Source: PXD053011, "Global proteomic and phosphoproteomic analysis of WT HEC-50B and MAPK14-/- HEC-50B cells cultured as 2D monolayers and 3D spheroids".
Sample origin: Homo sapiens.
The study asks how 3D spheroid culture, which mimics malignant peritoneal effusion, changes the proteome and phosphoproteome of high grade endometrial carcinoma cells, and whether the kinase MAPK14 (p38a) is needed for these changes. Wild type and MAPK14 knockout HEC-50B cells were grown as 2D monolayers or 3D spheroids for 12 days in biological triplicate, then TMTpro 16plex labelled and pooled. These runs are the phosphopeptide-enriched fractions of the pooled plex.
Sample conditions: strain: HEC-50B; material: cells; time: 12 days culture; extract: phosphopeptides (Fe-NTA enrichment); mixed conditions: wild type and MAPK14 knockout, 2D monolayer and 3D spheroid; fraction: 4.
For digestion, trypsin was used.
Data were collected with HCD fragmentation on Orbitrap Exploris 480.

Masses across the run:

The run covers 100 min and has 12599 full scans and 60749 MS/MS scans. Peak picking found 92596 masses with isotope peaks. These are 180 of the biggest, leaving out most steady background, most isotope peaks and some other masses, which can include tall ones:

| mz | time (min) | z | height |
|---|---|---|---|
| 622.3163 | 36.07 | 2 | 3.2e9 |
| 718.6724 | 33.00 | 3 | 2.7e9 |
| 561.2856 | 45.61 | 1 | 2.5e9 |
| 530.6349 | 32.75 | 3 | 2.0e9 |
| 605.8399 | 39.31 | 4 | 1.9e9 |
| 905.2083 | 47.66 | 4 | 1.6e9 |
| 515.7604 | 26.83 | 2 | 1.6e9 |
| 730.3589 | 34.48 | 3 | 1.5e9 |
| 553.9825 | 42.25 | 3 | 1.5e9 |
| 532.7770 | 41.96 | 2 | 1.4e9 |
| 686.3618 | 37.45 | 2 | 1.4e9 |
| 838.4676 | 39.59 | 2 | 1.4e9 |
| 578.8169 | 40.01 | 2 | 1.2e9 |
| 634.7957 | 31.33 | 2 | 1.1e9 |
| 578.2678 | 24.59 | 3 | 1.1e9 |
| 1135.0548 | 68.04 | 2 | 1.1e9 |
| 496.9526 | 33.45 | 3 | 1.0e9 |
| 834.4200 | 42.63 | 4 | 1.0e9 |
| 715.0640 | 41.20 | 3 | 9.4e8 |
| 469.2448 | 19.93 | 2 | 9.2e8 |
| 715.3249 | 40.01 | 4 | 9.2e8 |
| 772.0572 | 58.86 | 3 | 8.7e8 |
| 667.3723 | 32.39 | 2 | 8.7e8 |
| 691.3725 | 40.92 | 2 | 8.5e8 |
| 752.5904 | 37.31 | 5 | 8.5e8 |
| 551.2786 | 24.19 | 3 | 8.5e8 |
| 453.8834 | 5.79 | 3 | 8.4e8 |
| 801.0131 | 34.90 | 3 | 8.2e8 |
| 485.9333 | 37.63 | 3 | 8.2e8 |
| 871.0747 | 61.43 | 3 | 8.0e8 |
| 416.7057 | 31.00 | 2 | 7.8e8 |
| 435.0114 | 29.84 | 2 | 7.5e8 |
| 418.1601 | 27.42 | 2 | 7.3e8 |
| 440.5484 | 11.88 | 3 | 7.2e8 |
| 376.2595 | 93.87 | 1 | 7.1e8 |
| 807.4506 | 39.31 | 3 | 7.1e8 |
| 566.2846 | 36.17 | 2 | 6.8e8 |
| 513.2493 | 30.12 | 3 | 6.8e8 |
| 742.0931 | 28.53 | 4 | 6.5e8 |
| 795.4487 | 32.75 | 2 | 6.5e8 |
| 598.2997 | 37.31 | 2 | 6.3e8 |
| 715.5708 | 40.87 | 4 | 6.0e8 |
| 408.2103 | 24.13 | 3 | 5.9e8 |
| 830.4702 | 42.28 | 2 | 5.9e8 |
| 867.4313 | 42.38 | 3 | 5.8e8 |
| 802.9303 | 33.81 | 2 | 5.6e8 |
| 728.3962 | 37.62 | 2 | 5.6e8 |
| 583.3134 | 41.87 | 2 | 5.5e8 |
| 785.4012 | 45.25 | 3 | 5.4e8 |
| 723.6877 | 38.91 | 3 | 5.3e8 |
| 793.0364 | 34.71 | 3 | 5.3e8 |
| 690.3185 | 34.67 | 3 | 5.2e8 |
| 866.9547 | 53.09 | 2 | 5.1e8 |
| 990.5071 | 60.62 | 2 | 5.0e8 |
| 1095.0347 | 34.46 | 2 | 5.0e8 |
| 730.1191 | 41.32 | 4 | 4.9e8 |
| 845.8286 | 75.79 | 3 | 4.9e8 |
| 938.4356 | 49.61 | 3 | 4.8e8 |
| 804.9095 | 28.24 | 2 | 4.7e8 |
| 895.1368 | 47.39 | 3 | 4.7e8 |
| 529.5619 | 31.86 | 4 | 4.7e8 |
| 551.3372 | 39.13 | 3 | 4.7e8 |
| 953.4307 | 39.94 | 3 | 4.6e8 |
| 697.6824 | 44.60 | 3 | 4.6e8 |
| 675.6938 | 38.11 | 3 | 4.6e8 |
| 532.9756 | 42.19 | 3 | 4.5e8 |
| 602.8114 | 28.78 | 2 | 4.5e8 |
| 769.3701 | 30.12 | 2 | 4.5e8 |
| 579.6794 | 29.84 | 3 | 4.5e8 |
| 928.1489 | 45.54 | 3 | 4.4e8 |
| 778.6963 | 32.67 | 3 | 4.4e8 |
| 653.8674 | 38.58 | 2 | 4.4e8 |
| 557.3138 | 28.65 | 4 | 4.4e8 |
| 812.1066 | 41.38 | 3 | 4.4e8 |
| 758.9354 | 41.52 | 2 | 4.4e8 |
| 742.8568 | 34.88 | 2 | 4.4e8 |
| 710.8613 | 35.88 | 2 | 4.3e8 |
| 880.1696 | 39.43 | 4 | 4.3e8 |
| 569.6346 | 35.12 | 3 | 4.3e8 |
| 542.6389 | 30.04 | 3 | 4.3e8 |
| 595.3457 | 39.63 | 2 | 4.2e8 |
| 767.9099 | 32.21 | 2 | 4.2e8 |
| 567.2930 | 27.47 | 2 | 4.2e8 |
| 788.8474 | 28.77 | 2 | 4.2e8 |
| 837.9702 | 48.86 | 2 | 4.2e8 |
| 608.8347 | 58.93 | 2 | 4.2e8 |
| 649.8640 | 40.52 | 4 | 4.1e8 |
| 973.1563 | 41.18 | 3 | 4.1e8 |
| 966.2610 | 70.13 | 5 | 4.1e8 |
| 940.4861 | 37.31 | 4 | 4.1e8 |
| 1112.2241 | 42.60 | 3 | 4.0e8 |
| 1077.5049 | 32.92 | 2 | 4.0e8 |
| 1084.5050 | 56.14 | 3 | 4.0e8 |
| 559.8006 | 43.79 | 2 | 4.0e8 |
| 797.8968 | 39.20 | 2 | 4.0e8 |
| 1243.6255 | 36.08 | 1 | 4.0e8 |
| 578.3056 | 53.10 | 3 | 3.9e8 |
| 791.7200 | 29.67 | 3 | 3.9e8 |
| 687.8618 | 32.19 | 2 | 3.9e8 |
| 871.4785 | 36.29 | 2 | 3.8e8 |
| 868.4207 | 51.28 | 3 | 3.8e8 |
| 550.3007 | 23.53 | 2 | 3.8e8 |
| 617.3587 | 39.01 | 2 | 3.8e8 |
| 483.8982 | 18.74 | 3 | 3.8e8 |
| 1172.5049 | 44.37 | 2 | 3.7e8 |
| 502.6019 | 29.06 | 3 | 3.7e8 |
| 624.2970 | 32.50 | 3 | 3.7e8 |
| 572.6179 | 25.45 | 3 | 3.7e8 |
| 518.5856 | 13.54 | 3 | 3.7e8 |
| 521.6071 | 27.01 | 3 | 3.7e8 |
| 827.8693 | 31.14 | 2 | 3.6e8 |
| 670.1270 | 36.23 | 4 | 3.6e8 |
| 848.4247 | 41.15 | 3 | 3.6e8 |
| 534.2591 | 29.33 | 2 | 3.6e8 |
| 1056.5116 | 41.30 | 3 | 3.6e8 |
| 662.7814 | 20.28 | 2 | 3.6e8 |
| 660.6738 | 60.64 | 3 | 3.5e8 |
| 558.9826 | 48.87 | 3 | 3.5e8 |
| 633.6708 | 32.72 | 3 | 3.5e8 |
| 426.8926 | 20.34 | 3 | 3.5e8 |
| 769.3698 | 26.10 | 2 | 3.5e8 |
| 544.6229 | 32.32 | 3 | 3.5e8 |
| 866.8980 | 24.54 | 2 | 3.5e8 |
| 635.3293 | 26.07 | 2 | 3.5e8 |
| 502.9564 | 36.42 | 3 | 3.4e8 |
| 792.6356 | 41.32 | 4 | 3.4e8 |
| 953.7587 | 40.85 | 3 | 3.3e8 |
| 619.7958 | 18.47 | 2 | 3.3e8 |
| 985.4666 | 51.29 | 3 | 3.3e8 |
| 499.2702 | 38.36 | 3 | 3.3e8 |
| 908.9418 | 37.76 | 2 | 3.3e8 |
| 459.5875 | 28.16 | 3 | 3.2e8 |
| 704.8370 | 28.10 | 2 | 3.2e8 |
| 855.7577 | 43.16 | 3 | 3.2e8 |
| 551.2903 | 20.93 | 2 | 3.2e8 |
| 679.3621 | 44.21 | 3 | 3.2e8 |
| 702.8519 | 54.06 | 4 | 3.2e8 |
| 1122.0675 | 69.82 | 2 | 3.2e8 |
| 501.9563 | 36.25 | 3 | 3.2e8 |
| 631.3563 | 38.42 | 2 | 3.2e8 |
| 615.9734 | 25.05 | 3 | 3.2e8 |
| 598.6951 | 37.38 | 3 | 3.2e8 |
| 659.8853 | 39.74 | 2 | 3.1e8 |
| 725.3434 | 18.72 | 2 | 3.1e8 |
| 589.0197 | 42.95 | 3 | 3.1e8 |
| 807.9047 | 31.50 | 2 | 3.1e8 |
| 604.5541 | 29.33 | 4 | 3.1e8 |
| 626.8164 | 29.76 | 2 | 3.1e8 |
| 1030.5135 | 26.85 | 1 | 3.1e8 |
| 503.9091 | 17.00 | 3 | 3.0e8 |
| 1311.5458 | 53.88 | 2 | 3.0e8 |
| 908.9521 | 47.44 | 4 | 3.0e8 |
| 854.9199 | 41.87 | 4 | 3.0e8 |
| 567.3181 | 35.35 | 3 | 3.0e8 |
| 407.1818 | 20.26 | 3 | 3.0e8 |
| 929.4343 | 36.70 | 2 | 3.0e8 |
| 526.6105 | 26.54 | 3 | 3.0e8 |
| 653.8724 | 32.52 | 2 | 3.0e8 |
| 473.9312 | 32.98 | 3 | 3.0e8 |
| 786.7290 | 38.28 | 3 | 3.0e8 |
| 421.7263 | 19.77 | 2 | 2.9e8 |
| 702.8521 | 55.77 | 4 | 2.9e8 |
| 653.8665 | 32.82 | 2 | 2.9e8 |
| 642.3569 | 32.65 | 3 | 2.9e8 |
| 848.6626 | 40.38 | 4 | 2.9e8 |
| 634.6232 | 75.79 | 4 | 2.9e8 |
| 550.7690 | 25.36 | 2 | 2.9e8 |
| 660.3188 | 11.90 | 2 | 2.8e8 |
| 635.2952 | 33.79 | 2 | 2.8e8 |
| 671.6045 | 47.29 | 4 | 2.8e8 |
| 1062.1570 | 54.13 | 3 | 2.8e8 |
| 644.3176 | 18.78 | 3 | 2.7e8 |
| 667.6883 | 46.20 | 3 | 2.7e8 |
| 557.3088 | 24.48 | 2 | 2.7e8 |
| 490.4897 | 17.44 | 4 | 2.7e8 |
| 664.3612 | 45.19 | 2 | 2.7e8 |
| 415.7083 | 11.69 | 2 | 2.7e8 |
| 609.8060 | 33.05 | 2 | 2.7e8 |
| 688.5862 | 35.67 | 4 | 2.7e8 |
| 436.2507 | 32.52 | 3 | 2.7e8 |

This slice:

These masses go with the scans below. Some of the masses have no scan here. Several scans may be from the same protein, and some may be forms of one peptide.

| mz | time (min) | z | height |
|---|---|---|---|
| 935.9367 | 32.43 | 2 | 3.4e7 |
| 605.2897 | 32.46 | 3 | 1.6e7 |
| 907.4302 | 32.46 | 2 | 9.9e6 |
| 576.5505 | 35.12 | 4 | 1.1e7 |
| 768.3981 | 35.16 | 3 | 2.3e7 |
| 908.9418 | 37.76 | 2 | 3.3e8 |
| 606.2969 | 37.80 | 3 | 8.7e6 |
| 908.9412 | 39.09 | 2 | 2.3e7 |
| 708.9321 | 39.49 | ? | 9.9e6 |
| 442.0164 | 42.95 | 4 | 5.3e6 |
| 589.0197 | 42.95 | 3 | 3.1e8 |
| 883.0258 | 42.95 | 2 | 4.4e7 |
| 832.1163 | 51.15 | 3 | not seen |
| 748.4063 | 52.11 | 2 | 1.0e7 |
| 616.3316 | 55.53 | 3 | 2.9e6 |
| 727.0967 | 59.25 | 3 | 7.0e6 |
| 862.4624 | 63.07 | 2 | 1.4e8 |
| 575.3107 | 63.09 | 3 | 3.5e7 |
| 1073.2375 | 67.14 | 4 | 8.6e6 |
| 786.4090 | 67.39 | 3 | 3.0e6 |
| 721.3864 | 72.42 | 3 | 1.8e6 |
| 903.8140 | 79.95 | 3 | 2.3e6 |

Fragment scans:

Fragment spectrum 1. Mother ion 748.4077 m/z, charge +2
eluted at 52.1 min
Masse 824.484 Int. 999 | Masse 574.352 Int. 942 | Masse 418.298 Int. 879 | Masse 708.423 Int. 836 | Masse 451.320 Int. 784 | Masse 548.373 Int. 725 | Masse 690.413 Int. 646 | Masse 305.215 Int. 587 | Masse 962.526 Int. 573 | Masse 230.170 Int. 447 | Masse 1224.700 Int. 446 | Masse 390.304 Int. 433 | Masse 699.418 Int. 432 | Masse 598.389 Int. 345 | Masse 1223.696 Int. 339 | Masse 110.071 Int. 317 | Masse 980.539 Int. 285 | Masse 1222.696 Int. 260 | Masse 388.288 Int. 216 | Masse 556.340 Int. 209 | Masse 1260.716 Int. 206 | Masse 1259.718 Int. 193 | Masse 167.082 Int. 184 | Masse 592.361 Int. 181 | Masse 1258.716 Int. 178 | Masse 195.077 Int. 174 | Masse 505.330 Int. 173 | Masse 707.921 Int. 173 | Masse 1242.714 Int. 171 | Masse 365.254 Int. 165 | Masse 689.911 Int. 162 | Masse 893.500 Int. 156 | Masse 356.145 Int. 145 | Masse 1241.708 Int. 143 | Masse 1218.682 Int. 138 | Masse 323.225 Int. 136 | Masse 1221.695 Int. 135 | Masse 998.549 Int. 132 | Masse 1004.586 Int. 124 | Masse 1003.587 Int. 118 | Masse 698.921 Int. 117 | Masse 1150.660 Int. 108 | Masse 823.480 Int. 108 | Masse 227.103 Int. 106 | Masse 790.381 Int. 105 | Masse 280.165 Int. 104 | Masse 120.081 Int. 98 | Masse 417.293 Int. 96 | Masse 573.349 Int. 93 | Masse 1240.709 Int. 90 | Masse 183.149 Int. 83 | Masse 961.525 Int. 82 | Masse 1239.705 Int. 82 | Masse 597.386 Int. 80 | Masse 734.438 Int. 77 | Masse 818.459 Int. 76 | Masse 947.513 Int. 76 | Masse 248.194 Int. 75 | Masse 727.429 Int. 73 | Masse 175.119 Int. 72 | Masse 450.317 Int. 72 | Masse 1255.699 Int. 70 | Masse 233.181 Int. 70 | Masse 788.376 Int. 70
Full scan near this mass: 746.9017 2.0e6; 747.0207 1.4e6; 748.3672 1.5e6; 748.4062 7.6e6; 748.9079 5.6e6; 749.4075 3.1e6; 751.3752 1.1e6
Peaks accounted for: 451.320 y1; 598.389 y2; 727.429 y3; 824.484 y4; 418.298 b1; 505.330 b2; 893.500 y5-H3PO4; 980.539 y6-H3PO4; 574.352 b3-H3PO4; 947.513 b6-H3PO4; 390.304 a1; 699.418 p-H3PO4²⁺; 120.081 imm(F); 305.215 whole tag
What it could be:
* [+304.2071]-ISS[+79.9663]PEFK[+304.2071] (prob. 0.99)
Source protein: Neuroblast differentiation-associated protein AHNAK (AHNAK, Q09666)

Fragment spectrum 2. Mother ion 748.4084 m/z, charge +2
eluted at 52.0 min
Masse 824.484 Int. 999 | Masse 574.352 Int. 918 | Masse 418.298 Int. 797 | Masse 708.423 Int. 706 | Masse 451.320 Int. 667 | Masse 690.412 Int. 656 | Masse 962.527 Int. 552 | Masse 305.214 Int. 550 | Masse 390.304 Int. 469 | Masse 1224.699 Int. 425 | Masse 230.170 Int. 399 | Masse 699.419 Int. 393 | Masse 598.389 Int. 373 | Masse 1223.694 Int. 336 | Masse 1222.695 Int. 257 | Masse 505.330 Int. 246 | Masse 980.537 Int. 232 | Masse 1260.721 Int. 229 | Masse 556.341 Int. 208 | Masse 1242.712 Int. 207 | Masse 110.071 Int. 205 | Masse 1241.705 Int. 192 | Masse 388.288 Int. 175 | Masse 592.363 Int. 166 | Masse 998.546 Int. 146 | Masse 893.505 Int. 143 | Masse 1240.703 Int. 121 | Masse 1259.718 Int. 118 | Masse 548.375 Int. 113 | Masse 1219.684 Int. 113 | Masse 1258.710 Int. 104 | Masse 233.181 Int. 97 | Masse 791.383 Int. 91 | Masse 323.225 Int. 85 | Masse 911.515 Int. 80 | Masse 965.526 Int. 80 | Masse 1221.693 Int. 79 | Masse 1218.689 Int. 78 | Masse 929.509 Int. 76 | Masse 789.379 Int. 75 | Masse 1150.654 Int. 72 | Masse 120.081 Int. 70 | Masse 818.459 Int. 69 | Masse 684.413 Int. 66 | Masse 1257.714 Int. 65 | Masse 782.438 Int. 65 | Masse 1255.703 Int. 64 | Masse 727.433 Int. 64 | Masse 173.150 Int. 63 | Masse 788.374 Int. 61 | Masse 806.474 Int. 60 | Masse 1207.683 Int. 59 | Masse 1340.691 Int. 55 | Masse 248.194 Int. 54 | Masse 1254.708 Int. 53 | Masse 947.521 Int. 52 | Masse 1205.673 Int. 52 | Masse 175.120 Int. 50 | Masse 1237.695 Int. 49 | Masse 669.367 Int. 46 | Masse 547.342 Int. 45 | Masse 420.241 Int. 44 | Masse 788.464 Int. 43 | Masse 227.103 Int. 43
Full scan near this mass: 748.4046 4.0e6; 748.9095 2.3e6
The same precursor as scan 1 and at about the same time. Shared peaks include scan 1's b1, b2, y1, y2, y3 and y4.
Peaks accounted for: 451.320 y1; 598.389 y2; 727.433 y3; 824.484 y4; 418.298 b1; 505.330 b2; 806.474 y4-H2O; 893.505 y5-H3PO4; 980.537 y6-H3PO4; 574.352 b3-H3PO4; 947.521 b6-H3PO4; 390.304 a1; 699.419 p-H3PO4²⁺; 227.103 internal-PE; 120.081 imm(F); 305.214 whole tag
What it could be:
* [+304.2071]-ISS[+79.9663]PEFK[+304.2071] (prob. 0.99)
Source protein: Neuroblast differentiation-associated protein AHNAK (AHNAK, Q09666)

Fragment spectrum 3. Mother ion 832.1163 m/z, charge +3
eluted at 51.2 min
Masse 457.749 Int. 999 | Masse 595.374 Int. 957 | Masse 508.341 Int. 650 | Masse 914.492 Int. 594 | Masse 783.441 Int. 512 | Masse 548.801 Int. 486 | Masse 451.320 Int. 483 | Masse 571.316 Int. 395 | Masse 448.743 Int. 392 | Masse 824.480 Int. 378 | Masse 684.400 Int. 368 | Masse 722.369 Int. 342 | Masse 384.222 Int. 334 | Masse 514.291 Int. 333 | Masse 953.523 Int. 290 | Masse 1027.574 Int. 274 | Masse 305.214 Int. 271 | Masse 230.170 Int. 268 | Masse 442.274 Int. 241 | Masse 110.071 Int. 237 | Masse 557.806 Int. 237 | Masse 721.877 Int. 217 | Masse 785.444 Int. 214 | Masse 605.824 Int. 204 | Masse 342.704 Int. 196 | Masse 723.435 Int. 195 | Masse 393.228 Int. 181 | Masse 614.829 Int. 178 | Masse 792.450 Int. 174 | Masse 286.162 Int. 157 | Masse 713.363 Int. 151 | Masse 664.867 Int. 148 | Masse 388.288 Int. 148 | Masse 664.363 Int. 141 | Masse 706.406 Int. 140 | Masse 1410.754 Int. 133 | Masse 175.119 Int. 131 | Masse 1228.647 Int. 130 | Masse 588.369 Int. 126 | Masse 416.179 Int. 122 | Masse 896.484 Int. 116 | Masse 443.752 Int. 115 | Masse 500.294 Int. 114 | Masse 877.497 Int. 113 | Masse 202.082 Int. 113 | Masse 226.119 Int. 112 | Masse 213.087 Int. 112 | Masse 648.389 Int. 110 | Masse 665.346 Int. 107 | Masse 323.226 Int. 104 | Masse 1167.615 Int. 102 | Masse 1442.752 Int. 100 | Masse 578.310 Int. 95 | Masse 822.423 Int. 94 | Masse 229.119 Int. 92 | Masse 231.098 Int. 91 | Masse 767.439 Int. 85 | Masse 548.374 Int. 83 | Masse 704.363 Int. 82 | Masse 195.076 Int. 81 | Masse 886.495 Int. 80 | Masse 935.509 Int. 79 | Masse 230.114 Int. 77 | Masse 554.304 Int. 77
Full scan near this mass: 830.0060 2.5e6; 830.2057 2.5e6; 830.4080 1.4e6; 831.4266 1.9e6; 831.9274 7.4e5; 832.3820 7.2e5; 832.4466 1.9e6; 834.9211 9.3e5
Peaks accounted for: 451.320 y1; 508.341 y2; 595.374 y3; 723.435 y4; 824.480 y5; 953.523 y6; 1167.615 y8; 442.274 b1; 571.316 b2; 286.162 b2²⁺; 684.400 b3; 342.704 b3²⁺; 785.444 b4; 393.228 b4²⁺; 914.492 b5; 457.749 b5²⁺; 1027.574 b6; 514.291 b6²⁺; 557.806 b7²⁺; 1228.647 b8; 614.829 b8²⁺; 664.363 b9²⁺; 1442.752 b10; 721.877 b10²⁺; 706.406 y4-NH3; 935.509 y6-H2O; 767.439 b4-H2O; 384.222 b4-H2O²⁺; 896.484 b5-H2O; 448.743 b5-H2O²⁺; 548.801 b7-H2O²⁺; 605.824 b8-H2O²⁺; 713.363 b10-NH3²⁺; 886.495 a5; 202.082 internal-SN; 213.087 internal-TE-H2O; 229.119 internal-VE; 230.114 internal-TQ; 231.098 internal-TE; 416.179 internal-SNVD; 110.071 imm(H); 305.214 whole tag; 664.867 b9²⁺ iso1
What it could be:
* [+304.2071]-HELTEISNVDVETQSGK[+304.2071] (prob. 0.99)
Source protein: Neuroblast differentiation-associated protein AHNAK (AHNAK, Q09666)

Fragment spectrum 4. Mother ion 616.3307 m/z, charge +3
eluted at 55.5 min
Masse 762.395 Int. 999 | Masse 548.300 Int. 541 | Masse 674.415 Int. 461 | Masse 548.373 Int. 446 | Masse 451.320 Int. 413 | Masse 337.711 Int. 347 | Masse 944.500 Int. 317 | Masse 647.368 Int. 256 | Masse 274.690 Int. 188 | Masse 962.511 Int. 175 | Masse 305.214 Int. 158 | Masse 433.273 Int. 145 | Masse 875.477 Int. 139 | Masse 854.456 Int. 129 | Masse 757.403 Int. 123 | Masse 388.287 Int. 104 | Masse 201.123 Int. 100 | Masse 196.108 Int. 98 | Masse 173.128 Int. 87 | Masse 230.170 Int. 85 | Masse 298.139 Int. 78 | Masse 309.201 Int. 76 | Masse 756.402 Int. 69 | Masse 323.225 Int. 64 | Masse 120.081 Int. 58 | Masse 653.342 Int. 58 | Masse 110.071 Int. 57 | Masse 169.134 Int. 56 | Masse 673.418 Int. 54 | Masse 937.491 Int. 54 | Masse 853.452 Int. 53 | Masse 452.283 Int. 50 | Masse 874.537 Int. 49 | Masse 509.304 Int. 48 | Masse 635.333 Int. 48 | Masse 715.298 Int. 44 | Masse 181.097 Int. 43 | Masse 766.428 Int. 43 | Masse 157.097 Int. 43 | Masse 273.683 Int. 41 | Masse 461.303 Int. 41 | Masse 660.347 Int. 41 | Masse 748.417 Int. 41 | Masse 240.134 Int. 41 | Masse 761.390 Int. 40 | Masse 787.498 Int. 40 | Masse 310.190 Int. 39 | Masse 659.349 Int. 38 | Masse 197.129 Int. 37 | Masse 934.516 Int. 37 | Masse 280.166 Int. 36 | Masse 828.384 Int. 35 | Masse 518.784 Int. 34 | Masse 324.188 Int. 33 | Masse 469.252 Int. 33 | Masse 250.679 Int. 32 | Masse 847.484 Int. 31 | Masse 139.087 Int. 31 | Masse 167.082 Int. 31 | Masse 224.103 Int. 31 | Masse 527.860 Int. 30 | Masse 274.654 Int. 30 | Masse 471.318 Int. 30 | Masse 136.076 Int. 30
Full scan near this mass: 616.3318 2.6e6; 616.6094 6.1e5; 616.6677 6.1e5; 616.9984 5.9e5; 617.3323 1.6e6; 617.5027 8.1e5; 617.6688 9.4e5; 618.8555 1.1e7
Peaks accounted for: 451.320 y1; 548.373 y2; 274.690 y2²⁺; 433.273 b1; 548.300 b2; 647.368 b3; 762.395 b4; 875.477 b5; 962.511 b6; 309.201 y3-H3PO4²⁺; 674.415 y4-H3PO4; 337.711 y4-H3PO4²⁺; 787.498 y5-H3PO4; 874.537 y6-H3PO4; 944.500 b6-H2O; 847.484 a5; 934.516 a6; 173.128 internal-LS-CO; 201.123 internal-LS; 305.214 whole tag
What it could be:
* [+304.2071]-QDVDLSLGS[+79.9663]PK[+304.2071] (prob. 0.99)
Source protein: Neuroblast differentiation-associated protein AHNAK (AHNAK, Q09666)

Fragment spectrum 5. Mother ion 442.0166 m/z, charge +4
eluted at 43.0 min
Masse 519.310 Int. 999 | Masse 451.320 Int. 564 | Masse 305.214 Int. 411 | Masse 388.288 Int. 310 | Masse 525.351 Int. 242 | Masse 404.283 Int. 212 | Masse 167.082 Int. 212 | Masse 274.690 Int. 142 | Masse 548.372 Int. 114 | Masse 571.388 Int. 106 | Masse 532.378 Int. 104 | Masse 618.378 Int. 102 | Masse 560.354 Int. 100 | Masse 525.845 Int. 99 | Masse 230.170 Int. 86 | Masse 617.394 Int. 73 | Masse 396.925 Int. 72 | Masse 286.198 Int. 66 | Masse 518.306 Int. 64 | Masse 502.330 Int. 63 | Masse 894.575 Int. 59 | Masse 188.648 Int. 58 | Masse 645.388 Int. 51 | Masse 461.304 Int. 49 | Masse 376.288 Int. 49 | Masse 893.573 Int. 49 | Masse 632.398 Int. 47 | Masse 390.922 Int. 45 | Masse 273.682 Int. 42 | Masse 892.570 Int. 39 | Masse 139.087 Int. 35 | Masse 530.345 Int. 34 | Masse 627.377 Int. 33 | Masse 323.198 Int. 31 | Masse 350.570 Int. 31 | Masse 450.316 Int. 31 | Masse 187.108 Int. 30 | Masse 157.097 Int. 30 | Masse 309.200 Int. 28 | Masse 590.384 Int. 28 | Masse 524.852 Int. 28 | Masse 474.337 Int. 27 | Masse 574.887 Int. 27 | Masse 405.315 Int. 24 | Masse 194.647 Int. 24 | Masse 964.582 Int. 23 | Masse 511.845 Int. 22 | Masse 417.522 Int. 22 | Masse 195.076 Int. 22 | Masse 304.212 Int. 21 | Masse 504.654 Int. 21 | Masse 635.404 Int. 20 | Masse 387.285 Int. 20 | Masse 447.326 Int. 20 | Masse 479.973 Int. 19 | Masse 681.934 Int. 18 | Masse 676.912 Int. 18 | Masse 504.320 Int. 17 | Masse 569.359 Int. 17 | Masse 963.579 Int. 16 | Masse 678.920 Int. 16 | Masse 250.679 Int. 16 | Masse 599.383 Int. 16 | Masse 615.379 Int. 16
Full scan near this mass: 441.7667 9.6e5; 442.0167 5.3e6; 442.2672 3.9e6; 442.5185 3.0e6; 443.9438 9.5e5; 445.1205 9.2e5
Peaks accounted for: 451.320 y1; 548.372 y2; 274.690 y2²⁺; 404.283 b1; 519.310 b2; 618.378 b3; 525.845 b4²⁺; 617.394 y3-H3PO4; 309.200 y3-H3PO4²⁺; 525.351 y4-H3PO4²⁺; 574.887 y5-H3PO4²⁺; 632.398 y6-H3PO4²⁺; 560.354 b5-H3PO4²⁺; 376.288 a1; 590.384 a3; 417.522 p-H3PO4⁴⁺; 532.378 internal-VK[+304.2071]; 305.214 whole tag
What it could be:
* [+304.2071]-VDVK[+304.2071]S[+79.9663]PK[+304.2071] (prob. 0.99)
Source protein: Neuroblast differentiation-associated protein AHNAK (AHNAK, Q09666)

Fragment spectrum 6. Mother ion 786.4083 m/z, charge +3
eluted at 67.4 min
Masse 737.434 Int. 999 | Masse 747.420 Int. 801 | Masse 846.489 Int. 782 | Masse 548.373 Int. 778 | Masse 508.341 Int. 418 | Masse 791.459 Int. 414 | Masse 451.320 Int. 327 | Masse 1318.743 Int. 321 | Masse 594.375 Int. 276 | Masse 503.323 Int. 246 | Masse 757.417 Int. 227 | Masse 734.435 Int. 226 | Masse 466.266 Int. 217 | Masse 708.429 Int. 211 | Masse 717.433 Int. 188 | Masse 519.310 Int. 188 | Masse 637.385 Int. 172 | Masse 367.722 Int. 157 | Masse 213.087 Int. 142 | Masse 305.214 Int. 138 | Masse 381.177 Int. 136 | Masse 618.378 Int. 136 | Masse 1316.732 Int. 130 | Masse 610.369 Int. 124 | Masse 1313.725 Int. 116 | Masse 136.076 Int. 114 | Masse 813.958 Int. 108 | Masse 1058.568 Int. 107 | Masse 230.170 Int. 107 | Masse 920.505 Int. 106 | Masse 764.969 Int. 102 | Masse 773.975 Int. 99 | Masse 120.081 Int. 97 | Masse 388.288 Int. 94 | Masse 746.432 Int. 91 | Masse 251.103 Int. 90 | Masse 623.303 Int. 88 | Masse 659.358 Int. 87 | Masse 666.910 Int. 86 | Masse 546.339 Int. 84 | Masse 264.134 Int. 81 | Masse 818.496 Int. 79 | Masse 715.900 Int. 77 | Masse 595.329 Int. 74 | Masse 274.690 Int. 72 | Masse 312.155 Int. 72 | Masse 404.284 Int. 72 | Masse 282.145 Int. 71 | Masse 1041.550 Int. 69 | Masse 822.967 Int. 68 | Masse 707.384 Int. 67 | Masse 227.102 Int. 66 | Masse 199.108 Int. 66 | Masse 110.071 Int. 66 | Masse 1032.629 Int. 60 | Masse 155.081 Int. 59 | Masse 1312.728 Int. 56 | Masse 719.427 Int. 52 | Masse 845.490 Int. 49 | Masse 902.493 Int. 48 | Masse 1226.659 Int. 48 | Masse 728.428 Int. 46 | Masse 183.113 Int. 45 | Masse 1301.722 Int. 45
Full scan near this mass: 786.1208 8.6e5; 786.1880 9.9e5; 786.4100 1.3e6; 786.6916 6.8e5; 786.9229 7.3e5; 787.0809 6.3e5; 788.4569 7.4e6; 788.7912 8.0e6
Peaks accounted for: 451.320 y1; 508.341 y2; 637.385 y3; 734.435 y4; 367.722 y4²⁺; 791.459 y5; 920.505 y6; 404.284 b1; 519.310 b2; 618.378 b3; 747.420 b4; 846.489 b5; 1058.568 b7; 902.493 y6-H2O; 707.384 y11-H3PO4²⁺; 1226.659 b9-H3PO4; 719.427 a4; 818.496 a5; 312.155 internal-VPD; 305.214 whole tag
What it could be:
* [+304.2071]-VDVEVPDVS[+79.9663]LEGPEGK[+304.2071] (prob. 0.99)
Source protein: Neuroblast differentiation-associated protein AHNAK (AHNAK, Q09666)

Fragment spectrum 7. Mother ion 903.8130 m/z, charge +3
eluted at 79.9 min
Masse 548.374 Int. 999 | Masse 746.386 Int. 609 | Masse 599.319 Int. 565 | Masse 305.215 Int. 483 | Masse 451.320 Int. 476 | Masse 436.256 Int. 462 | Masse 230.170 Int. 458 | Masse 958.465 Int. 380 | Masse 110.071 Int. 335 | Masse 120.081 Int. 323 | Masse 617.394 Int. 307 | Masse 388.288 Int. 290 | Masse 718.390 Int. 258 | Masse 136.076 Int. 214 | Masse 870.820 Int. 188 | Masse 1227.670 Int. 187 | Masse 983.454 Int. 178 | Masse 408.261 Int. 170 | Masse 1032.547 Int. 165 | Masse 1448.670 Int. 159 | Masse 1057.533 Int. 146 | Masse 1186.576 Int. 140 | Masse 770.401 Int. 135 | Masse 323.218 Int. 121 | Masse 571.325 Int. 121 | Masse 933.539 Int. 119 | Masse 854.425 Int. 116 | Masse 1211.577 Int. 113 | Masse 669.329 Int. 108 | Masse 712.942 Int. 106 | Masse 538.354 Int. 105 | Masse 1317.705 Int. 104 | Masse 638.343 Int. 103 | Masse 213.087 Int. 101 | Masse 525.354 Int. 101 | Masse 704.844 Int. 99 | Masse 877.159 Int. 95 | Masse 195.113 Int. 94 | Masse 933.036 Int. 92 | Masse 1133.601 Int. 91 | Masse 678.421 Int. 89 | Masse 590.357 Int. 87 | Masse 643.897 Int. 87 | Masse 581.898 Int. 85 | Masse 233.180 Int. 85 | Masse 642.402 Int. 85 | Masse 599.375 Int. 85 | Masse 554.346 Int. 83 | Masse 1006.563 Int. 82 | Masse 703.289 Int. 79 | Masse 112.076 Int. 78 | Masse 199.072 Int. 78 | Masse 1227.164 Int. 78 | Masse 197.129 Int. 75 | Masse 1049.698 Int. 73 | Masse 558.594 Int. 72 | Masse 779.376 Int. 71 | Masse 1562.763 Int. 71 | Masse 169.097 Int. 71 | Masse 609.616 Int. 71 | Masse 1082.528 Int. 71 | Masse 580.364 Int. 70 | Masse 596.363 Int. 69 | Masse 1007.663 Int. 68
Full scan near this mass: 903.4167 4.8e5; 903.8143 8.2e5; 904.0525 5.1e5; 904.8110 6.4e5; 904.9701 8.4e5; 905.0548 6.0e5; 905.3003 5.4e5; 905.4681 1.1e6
Peaks accounted for: 451.320 y1; 548.374 y2; 436.256 b1; 599.319 b2; 746.386 b3; 958.465 b5; 1057.533 b6; 1186.576 b7; 1448.670 b9; 617.394 y3-H3PO4; 1049.698 y4-H3PO4; 525.354 y4-H3PO4²⁺; 581.898 y5-H3PO4²⁺; 712.942 y7-H3PO4²⁺; 933.036 y11-H3PO4²⁺; 1006.563 y12-H3PO4²⁺; 408.261 a1; 571.325 a2; 718.390 a3; 870.820 p-H3PO4³⁺; 213.087 internal-PD; 703.289 internal-PDVEFD; 120.081 imm(F); 136.076 imm(Y); 305.215 whole tag; 933.539 y11-H3PO4²⁺ iso1
What it could be:
* [+304.2071]-MYFPDVEFDIK[+304.2071]S[+79.9663]PK[+304.2071] with an M+1 precursor (prob. 0.99)
Source protein: Neuroblast differentiation-associated protein AHNAK (AHNAK, Q09666)

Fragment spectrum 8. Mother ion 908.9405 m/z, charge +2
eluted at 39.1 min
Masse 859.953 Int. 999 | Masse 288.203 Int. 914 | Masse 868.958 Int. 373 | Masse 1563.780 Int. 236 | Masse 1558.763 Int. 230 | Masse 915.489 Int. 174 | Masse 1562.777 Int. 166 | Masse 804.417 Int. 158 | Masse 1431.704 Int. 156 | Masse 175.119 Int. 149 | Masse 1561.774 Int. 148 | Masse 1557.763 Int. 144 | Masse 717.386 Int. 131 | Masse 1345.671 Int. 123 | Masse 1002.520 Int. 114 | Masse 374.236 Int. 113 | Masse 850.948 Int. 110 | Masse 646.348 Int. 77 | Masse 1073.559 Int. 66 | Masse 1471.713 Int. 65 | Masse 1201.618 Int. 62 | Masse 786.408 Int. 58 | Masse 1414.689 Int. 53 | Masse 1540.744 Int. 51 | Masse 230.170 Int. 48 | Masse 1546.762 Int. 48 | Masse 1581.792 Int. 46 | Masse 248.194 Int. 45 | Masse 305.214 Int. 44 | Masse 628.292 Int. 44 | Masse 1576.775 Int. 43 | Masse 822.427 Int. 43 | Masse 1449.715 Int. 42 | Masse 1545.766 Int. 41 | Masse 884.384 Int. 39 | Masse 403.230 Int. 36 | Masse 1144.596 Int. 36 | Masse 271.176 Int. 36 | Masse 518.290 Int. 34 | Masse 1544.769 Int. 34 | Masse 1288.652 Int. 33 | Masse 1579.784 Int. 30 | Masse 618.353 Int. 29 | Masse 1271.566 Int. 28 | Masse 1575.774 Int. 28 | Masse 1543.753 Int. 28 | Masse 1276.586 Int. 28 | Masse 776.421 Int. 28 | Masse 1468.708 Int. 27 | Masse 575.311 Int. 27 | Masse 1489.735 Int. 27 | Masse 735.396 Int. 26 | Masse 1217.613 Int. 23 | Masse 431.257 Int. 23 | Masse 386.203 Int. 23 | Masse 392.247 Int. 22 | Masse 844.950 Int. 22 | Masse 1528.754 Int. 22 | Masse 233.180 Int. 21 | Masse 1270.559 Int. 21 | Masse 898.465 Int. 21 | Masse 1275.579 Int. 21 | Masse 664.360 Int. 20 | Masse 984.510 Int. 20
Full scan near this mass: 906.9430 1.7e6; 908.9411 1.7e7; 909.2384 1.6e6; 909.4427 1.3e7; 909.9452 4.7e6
Peaks accounted for: 175.119 y1; 288.203 y2; 403.230 y3; 717.386 y7; 915.489 y9; 1002.520 y10; 1073.559 y11; 1144.596 y12; 1201.618 y13; 1288.652 y14; 1345.671 y15; 271.176 y2-NH3; 386.203 y3-NH3; 898.465 y9-NH3; 984.510 y10-H2O; 431.257 b2-H3PO4; 518.290 b3-H3PO4; 575.311 b4-H3PO4; 646.348 b5-H3PO4; 804.417 b7-H3PO4; 884.384 b7-H2O; 1217.613 b12-H3PO4; 1431.704 b14-H3PO4; 859.953 p-H3PO4²⁺; 305.214 whole tag
What it could be:
* [+304.2071]-S[+79.9663]GSGAASPTGSAVDIR (prob. 0.99)
Source protein: Neuroblast differentiation-associated protein AHNAK (AHNAK, Q09666)

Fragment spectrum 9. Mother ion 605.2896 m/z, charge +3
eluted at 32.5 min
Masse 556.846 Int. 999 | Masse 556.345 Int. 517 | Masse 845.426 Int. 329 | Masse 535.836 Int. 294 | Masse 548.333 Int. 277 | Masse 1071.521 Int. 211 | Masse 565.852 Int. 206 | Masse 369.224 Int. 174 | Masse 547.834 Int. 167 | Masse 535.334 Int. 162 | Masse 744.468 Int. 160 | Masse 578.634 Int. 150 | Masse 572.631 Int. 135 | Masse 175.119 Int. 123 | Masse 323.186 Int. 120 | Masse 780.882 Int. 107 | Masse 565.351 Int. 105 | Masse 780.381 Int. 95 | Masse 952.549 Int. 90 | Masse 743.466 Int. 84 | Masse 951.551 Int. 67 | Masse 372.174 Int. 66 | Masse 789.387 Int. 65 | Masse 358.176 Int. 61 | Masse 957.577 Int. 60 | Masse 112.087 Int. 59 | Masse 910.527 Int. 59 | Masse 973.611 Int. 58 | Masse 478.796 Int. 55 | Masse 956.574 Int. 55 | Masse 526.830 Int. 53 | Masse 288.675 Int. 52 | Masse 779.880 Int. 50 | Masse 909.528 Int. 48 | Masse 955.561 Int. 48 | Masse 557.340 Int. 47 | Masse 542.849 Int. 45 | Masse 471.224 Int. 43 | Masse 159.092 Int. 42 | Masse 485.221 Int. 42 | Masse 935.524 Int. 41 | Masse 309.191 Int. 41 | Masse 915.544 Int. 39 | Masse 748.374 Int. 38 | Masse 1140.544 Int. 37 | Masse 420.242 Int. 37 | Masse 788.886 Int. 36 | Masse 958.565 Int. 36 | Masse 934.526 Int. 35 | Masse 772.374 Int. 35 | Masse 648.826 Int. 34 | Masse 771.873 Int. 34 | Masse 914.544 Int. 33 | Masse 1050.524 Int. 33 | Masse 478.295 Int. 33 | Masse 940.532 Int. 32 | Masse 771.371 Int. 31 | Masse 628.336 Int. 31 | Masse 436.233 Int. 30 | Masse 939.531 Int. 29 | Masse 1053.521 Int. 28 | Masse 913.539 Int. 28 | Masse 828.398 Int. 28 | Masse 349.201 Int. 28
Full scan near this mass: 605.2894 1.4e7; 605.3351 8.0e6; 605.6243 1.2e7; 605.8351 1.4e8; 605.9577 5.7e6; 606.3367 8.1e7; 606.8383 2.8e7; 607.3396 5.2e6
Peaks accounted for: 175.119 y1; 748.374 y6; 845.426 y7; 1071.521 y9; 420.242 b1; 288.675 b2²⁺; 372.174 b3²⁺; 485.221 b5²⁺; 828.398 y7-NH3; 1053.521 y9-H2O; 1140.544 y10-H3PO4; 648.826 y11-H3PO4²⁺; 323.186 b3-H3PO4²⁺; 436.233 b5-H3PO4²⁺; 572.631 p-H3PO4³⁺; 112.087 imm(R-NH3); 159.092 imm(W)
What it could be:
* [+304.2071]-DRS[+79.9663]PEPGQTWTR (prob. 0.99)
Source protein: Neuroblast differentiation-associated protein AHNAK (AHNAK, Q09666)

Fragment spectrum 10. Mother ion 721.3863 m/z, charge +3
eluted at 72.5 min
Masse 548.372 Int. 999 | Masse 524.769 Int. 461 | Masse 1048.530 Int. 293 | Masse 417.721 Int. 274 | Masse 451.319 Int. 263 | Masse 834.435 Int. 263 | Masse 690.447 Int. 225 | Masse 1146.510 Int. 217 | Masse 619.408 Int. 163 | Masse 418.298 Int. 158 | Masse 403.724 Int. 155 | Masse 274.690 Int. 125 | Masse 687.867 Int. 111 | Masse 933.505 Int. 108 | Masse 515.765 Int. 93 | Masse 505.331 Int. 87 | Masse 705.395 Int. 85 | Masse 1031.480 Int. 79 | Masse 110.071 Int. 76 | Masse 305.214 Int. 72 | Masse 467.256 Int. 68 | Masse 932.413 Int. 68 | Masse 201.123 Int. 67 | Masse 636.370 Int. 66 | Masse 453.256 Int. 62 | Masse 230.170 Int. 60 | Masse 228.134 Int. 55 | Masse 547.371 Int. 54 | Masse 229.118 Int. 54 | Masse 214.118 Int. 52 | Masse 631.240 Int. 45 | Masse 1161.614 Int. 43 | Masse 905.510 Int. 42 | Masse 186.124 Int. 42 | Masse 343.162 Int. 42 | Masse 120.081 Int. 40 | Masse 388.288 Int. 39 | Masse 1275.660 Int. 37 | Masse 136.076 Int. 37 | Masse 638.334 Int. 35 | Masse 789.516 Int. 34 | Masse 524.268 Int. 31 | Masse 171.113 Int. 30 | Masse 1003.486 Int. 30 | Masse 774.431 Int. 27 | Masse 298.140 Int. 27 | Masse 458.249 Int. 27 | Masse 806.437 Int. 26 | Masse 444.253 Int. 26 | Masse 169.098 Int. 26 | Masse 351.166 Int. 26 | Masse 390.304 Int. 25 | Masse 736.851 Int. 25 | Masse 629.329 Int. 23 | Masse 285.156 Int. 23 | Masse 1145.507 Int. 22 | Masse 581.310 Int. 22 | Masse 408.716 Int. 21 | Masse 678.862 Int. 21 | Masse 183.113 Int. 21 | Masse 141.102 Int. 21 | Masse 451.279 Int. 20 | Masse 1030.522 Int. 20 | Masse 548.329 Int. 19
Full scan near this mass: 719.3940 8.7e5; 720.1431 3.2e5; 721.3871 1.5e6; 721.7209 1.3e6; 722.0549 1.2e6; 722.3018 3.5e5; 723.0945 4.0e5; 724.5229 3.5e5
Peaks accounted for: 451.319 y1; 548.372 y2; 274.690 y2²⁺; 619.408 y3; 690.447 y4; 789.516 y5; 418.298 b1; 505.331 b2; 636.370 b3; 932.413 b5; 1031.480 b6; 1146.510 b7; 705.395 b4-H3PO4; 834.435 b5-H3PO4; 933.505 b6-H3PO4; 1048.530 b7-H3PO4; 1161.614 b8-H3PO4; 1275.660 b9-H3PO4; 390.304 a1; 1003.486 a6; 141.102 internal-AP-CO; 169.098 internal-AP; 171.113 internal-VA; 186.124 internal-NV-CO; 201.123 internal-EV-CO; 214.118 internal-NV; 228.134 internal-LN; 229.118 internal-EV; 285.156 internal-NVA; 343.162 internal-DLN; 305.214 whole tag
What it could be:
* [+304.2071]-ISMS[+79.9663]EVDLNVAAPK[+304.2071] (prob. 0.99)
Source protein: Neuroblast differentiation-associated protein AHNAK (AHNAK, Q09666)

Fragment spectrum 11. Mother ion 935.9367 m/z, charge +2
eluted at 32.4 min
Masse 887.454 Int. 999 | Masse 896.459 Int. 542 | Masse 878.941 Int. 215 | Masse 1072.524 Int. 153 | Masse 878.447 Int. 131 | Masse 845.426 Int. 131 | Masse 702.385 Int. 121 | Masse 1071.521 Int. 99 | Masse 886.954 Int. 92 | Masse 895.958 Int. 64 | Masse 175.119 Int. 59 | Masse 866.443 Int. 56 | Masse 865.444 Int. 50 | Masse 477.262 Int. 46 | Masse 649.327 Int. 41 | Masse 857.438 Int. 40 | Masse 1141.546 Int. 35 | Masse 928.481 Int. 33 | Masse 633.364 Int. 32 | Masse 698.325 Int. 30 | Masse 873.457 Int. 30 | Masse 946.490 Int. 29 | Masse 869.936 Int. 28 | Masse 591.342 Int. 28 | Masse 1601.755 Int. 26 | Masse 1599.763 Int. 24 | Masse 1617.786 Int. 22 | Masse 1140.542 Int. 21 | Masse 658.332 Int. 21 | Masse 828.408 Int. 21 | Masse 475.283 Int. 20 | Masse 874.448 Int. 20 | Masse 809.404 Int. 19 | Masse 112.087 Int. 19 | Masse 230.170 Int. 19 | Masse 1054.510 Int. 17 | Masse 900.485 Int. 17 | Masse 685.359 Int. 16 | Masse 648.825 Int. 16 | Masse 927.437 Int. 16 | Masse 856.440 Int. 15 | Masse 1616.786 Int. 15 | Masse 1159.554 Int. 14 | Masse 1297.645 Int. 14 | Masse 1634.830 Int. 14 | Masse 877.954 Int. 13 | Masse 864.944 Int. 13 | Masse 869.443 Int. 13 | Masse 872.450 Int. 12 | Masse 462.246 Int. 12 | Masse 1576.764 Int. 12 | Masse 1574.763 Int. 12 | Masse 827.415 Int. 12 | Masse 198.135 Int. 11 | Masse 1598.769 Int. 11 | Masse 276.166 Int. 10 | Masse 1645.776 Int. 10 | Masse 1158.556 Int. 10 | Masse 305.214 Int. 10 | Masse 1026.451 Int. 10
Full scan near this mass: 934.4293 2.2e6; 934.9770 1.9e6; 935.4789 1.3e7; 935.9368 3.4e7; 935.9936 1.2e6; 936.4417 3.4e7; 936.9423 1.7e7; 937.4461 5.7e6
Relative to scan 9, this peptide measures about 57.01 Da heavier. Recurring here: that scan's y1, y7 and y9. Shifted by that mass: scan 9's b1 to 477.262 (b2 here).
Peaks accounted for: 175.119 y1; 276.166 y2; 462.246 y3; 845.426 y7; 1071.521 y9; 477.262 b2; 633.364 b3; 1026.451 b6; 827.415 y7-H2O; 1140.542 y10-H3PO4; 648.825 y11-H3PO4²⁺; 702.385 b4-H3PO4; 928.481 b6-H3PO4; 886.954 p-H3PO4²⁺; 927.437 p-NH3²⁺; 112.087 imm(R-NH3); 305.214 whole tag
What it could be:
* [+304.2071]-GDRS[+79.9663]PEPGQTWTR (prob. 0.90)
Source protein: Neuroblast differentiation-associated protein AHNAK (AHNAK, Q09666)

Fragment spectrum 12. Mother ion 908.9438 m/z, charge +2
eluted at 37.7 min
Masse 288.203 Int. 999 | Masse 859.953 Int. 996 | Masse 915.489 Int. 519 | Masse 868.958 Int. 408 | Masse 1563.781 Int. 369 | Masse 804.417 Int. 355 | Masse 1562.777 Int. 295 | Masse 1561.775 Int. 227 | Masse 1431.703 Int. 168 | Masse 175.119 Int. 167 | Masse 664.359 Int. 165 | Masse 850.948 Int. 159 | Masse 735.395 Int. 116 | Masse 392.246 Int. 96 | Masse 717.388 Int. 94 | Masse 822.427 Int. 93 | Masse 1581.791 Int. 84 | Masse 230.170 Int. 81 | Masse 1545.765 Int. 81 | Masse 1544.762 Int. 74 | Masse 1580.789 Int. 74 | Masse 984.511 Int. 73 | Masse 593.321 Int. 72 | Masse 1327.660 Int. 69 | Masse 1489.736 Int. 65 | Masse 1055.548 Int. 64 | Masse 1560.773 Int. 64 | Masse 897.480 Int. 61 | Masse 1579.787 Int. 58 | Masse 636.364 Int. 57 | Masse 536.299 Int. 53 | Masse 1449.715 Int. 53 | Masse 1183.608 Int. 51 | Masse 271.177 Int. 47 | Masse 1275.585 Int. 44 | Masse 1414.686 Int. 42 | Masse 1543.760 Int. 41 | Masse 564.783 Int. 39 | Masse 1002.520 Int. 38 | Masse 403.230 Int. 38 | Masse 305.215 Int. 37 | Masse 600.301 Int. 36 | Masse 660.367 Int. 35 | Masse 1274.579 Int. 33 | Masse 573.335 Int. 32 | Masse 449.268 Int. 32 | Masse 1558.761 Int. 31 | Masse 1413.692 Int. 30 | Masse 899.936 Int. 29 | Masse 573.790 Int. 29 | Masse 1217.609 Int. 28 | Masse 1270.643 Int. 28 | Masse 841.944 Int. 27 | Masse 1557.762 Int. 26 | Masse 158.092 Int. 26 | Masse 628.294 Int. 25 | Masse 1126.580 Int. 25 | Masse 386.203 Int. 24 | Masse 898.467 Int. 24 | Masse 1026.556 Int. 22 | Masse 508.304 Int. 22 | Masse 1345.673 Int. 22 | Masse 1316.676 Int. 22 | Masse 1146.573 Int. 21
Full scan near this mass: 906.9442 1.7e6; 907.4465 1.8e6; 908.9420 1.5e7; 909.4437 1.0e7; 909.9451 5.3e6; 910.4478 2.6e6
The same precursor as scan 8. A modification may sit on another residue here, which would move the fragments between the two sites. The peaks in common include that scan's y1, y2, y3, y7 and y9.
Peaks accounted for: 175.119 y1; 288.203 y2; 403.230 y3; 573.335 y5; 660.367 y6; 717.388 y7; 915.489 y9; 392.246 b1; 449.268 b2; 536.299 b3; 593.321 b4; 664.359 b5; 735.395 b6; 158.092 y1-NH3; 271.177 y2-NH3; 386.203 y3-NH3; 897.480 y9-H2O; 898.467 y9-NH3; 984.511 y10-H3PO4; 1055.548 y11-H3PO4; 1126.580 y12-H3PO4; 1183.608 y13-H3PO4; 1270.643 y14-H3PO4; 1327.660 y15-H3PO4; 804.417 b7-H3PO4; 1002.520 b9-H3PO4; 1146.573 b11-H3PO4; 1217.609 b12-H3PO4; 1316.676 b13-H3PO4; 1431.703 b14-H3PO4; 508.304 a3; 636.364 a5; 859.953 p-H3PO4²⁺; 899.936 p-H2O²⁺; 305.215 whole tag
What it could be:
* [+304.2071]-SGSGAAS[+79.9663]PTGSAVDIR (prob. 0.99)
Source protein: Neuroblast differentiation-associated protein AHNAK (AHNAK, Q09666)

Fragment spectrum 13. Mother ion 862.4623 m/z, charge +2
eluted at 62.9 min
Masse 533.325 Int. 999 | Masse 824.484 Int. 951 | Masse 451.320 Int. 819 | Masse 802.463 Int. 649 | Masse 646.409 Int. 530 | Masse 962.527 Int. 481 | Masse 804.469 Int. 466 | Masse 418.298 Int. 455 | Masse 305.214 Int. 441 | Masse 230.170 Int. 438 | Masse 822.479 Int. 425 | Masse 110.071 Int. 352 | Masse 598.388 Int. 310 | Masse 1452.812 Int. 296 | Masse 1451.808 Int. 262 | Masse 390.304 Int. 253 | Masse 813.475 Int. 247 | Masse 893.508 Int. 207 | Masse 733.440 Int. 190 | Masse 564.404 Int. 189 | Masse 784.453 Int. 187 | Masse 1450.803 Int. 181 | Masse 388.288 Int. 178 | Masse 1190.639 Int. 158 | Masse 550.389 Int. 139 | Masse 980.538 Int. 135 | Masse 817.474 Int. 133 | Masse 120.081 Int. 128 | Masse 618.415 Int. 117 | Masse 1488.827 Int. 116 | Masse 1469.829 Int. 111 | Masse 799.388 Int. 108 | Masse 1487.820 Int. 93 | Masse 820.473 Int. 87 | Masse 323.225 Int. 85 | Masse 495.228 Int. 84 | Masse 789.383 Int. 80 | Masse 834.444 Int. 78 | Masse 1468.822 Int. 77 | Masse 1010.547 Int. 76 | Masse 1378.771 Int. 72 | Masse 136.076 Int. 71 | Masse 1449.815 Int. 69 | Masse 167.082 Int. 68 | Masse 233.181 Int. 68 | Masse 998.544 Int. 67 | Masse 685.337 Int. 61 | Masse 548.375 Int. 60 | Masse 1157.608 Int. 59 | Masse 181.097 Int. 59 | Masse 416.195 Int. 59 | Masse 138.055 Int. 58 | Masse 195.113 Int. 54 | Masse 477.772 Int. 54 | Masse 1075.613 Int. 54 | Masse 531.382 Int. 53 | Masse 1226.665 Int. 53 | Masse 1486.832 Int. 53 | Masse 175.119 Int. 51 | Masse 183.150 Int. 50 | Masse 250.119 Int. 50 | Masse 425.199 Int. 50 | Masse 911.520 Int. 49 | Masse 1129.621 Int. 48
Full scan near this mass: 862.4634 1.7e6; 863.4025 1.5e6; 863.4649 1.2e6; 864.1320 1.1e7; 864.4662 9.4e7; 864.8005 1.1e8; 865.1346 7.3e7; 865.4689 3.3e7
Against scan 2, the neutral mass is about 228.11 Da heavier. The peaks in common include scan 2's b1, y1, y2 and y4. Shifted by that mass: that scan's b2 to 733.440 (b4 here).
Peaks accounted for: 451.320 y1; 598.388 y2; 824.484 y4; 418.298 b1; 533.325 b2; 646.409 b3; 733.440 b4; 893.508 y5-H3PO4; 980.538 y6-H3PO4; 802.463 b5-H3PO4; 390.304 a1; 618.415 a3; 813.475 p-H3PO4²⁺; 120.081 imm(F); 305.214 whole tag
What it could be:
* [+304.2071]-IDISS[+79.9663]PEFK[+304.2071] (prob. 0.98)
Source protein: Neuroblast differentiation-associated protein AHNAK (AHNAK, Q09666)

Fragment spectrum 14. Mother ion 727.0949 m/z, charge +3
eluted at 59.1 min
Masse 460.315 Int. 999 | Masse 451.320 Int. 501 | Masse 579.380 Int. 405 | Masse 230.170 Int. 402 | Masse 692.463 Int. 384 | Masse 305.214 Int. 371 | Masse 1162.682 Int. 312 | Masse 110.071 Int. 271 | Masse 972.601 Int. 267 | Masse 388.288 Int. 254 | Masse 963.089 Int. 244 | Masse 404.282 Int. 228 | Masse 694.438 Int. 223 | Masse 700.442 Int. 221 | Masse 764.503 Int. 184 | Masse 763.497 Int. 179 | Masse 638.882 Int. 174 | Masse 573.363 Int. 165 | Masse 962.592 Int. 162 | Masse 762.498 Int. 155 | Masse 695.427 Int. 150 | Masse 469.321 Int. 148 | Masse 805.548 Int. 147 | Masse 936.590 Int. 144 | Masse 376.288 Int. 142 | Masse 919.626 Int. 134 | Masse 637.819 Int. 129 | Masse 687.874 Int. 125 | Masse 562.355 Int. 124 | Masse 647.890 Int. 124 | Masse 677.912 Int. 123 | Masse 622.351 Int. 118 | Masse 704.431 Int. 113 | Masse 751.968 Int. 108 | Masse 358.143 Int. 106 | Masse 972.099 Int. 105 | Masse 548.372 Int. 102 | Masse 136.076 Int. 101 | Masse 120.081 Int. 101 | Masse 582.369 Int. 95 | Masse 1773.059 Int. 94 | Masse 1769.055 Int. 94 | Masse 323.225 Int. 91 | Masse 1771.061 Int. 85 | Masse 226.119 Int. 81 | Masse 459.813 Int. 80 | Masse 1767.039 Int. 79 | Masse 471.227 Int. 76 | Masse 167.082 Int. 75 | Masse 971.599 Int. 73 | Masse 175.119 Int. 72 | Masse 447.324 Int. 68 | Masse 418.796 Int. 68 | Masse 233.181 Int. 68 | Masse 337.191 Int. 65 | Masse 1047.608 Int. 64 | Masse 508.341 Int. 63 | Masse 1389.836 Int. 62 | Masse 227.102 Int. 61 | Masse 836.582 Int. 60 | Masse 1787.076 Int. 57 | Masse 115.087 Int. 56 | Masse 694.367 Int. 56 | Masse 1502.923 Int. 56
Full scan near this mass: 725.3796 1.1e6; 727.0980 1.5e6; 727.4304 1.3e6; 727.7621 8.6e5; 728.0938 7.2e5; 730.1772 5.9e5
Peaks accounted for: 451.320 y1; 579.380 y2; 692.463 y3; 805.548 y4; 936.590 y5; 1162.682 y7; 404.282 b1; 836.582 b2; 418.796 b2²⁺; 622.351 b5²⁺; 687.874 b6²⁺; 562.355 y2-NH3; 919.626 b3-H3PO4; 460.315 b3-H3PO4²⁺; 573.363 b5-H3PO4²⁺; 638.882 b6-H3PO4²⁺; 1389.836 b7-H3PO4; 695.427 b7-H3PO4²⁺; 1502.923 b8-H3PO4; 751.968 b8-H3PO4²⁺; 376.288 a1; 694.438 p-H3PO4³⁺; 227.102 internal-PE; 358.143 internal-PEM; 471.227 internal-PEMI; 305.214 whole tag
What it could be:
* [+304.2071]-VK[+304.2071]T[+79.9663]PEMIIQK[+304.2071] (prob. 0.99)
Source protein: Neuroblast differentiation-associated protein AHNAK (AHNAK, Q09666)

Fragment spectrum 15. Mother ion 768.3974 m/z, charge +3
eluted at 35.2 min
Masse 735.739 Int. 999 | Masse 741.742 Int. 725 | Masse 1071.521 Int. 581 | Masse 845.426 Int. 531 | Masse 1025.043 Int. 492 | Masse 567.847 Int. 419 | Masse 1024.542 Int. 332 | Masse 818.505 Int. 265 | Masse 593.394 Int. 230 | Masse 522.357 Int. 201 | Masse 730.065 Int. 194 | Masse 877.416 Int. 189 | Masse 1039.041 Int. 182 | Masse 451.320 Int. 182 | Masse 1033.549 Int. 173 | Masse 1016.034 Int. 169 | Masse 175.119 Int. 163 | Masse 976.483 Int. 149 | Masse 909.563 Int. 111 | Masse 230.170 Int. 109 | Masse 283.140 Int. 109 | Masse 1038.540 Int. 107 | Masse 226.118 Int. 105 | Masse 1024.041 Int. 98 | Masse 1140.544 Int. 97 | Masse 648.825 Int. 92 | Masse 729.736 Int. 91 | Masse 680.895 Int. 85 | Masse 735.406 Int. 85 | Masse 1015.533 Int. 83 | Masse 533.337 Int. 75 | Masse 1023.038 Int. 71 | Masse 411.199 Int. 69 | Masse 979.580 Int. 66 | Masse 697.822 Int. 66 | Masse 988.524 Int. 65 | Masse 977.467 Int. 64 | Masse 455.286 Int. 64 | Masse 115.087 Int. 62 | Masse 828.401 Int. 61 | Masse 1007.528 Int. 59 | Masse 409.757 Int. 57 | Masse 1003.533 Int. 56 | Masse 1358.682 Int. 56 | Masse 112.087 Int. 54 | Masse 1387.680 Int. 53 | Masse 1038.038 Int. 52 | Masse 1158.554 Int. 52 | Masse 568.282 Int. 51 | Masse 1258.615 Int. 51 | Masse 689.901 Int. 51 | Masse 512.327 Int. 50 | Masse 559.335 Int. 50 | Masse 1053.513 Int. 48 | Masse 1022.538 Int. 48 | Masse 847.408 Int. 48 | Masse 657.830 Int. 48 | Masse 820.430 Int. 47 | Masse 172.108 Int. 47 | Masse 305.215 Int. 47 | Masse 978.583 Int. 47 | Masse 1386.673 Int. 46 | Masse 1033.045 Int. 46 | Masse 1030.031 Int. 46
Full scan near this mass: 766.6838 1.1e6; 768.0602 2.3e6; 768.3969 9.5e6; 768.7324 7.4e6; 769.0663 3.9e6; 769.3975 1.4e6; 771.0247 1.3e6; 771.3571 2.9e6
Compared with scan 11, the neutral mass is about 432.31 Da heavier. Recurring here: scan 11's y1, y7 and y9. Moved by the same mass: that scan's b2 to 909.563 (b3 here).
Peaks accounted for: 175.119 y1; 845.426 y7; 1071.521 y9; 909.563 b3; 455.286 b3²⁺; 533.337 b4²⁺; 828.401 y7-NH3; 1053.513 y9-H2O; 1140.544 y10-H3PO4; 648.825 y11-H3PO4²⁺; 567.847 b5-H3PO4²⁺; 680.895 b7-H3PO4²⁺; 735.739 p-H3PO4³⁺; 283.140 internal-PGQ; 112.087 imm(R-NH3); 305.215 whole tag
What it could be:
* [+304.2071]-K[+304.2071]GDRS[+79.9663]PEPGQTWTR (prob. 0.90)
Source protein: Neuroblast differentiation-associated protein AHNAK (AHNAK, Q09666)

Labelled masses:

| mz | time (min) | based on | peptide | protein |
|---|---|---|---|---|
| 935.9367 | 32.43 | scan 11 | [+304.2071]-GDRS[+79.9663]PEPGQTWTR | AHNAK |
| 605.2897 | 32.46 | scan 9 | [+304.2071]-DRS[+79.9663]PEPGQTWTR | AHNAK |
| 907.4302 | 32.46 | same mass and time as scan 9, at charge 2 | [+304.2071]-DRS[+79.9663]PEPGQTWTR | AHNAK |
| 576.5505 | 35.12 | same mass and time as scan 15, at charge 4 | [+304.2071]-K[+304.2071]GDRS[+79.9663]PEPGQTWTR | AHNAK |
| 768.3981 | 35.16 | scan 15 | [+304.2071]-K[+304.2071]GDRS[+79.9663]PEPGQTWTR | AHNAK |
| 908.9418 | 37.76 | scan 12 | [+304.2071]-SGSGAAS[+79.9663]PTGSAVDIR | AHNAK |
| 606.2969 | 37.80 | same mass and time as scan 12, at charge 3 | [+304.2071]-SGSGAAS[+79.9663]PTGSAVDIR | AHNAK |
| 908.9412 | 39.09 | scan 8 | [+304.2071]-S[+79.9663]GSGAASPTGSAVDIR | AHNAK |
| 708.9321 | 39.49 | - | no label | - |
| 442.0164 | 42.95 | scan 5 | [+304.2071]-VDVK[+304.2071]S[+79.9663]PK[+304.2071] | AHNAK |
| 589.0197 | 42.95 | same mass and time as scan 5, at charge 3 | [+304.2071]-VDVK[+304.2071]S[+79.9663]PK[+304.2071] | AHNAK |
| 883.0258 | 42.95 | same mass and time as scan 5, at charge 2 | [+304.2071]-VDVK[+304.2071]S[+79.9663]PK[+304.2071] | AHNAK |
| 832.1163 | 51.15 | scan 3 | [+304.2071]-HELTEISNVDVETQSGK[+304.2071] | AHNAK |
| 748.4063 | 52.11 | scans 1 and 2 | [+304.2071]-ISS[+79.9663]PEFK[+304.2071] | AHNAK |
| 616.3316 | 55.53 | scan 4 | [+304.2071]-QDVDLSLGS[+79.9663]PK[+304.2071] | AHNAK |
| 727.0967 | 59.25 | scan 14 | [+304.2071]-VK[+304.2071]T[+79.9663]PEMIIQK[+304.2071] | AHNAK |
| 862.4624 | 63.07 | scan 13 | [+304.2071]-IDISS[+79.9663]PEFK[+304.2071] | AHNAK |
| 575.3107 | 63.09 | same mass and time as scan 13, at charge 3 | [+304.2071]-IDISS[+79.9663]PEFK[+304.2071] | AHNAK |
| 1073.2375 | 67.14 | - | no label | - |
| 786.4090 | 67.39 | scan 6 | [+304.2071]-VDVEVPDVS[+79.9663]LEGPEGK[+304.2071] | AHNAK |
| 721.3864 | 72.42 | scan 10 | [+304.2071]-ISMS[+79.9663]EVDLNVAAPK[+304.2071] | AHNAK |
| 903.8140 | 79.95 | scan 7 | [+304.2071]-MYFPDVEFDIK[+304.2071]S[+79.9663]PK[+304.2071] with an M+1 precursor | AHNAK |

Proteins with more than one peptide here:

- Scans 1, 2, 3, 4, 5, 6, 7, 8, 9, 10, 11, 12, 13, 14 and 15: 13 peptides of Neuroblast differentiation-associated protein AHNAK (AHNAK, Q09666). These scans cover residues 89-102, 173-181, 187-203, 210-225, 488-497, 503-513, 569-582, 1290-1305, 5073-5079 and 5088-5101 of its 5890 residues.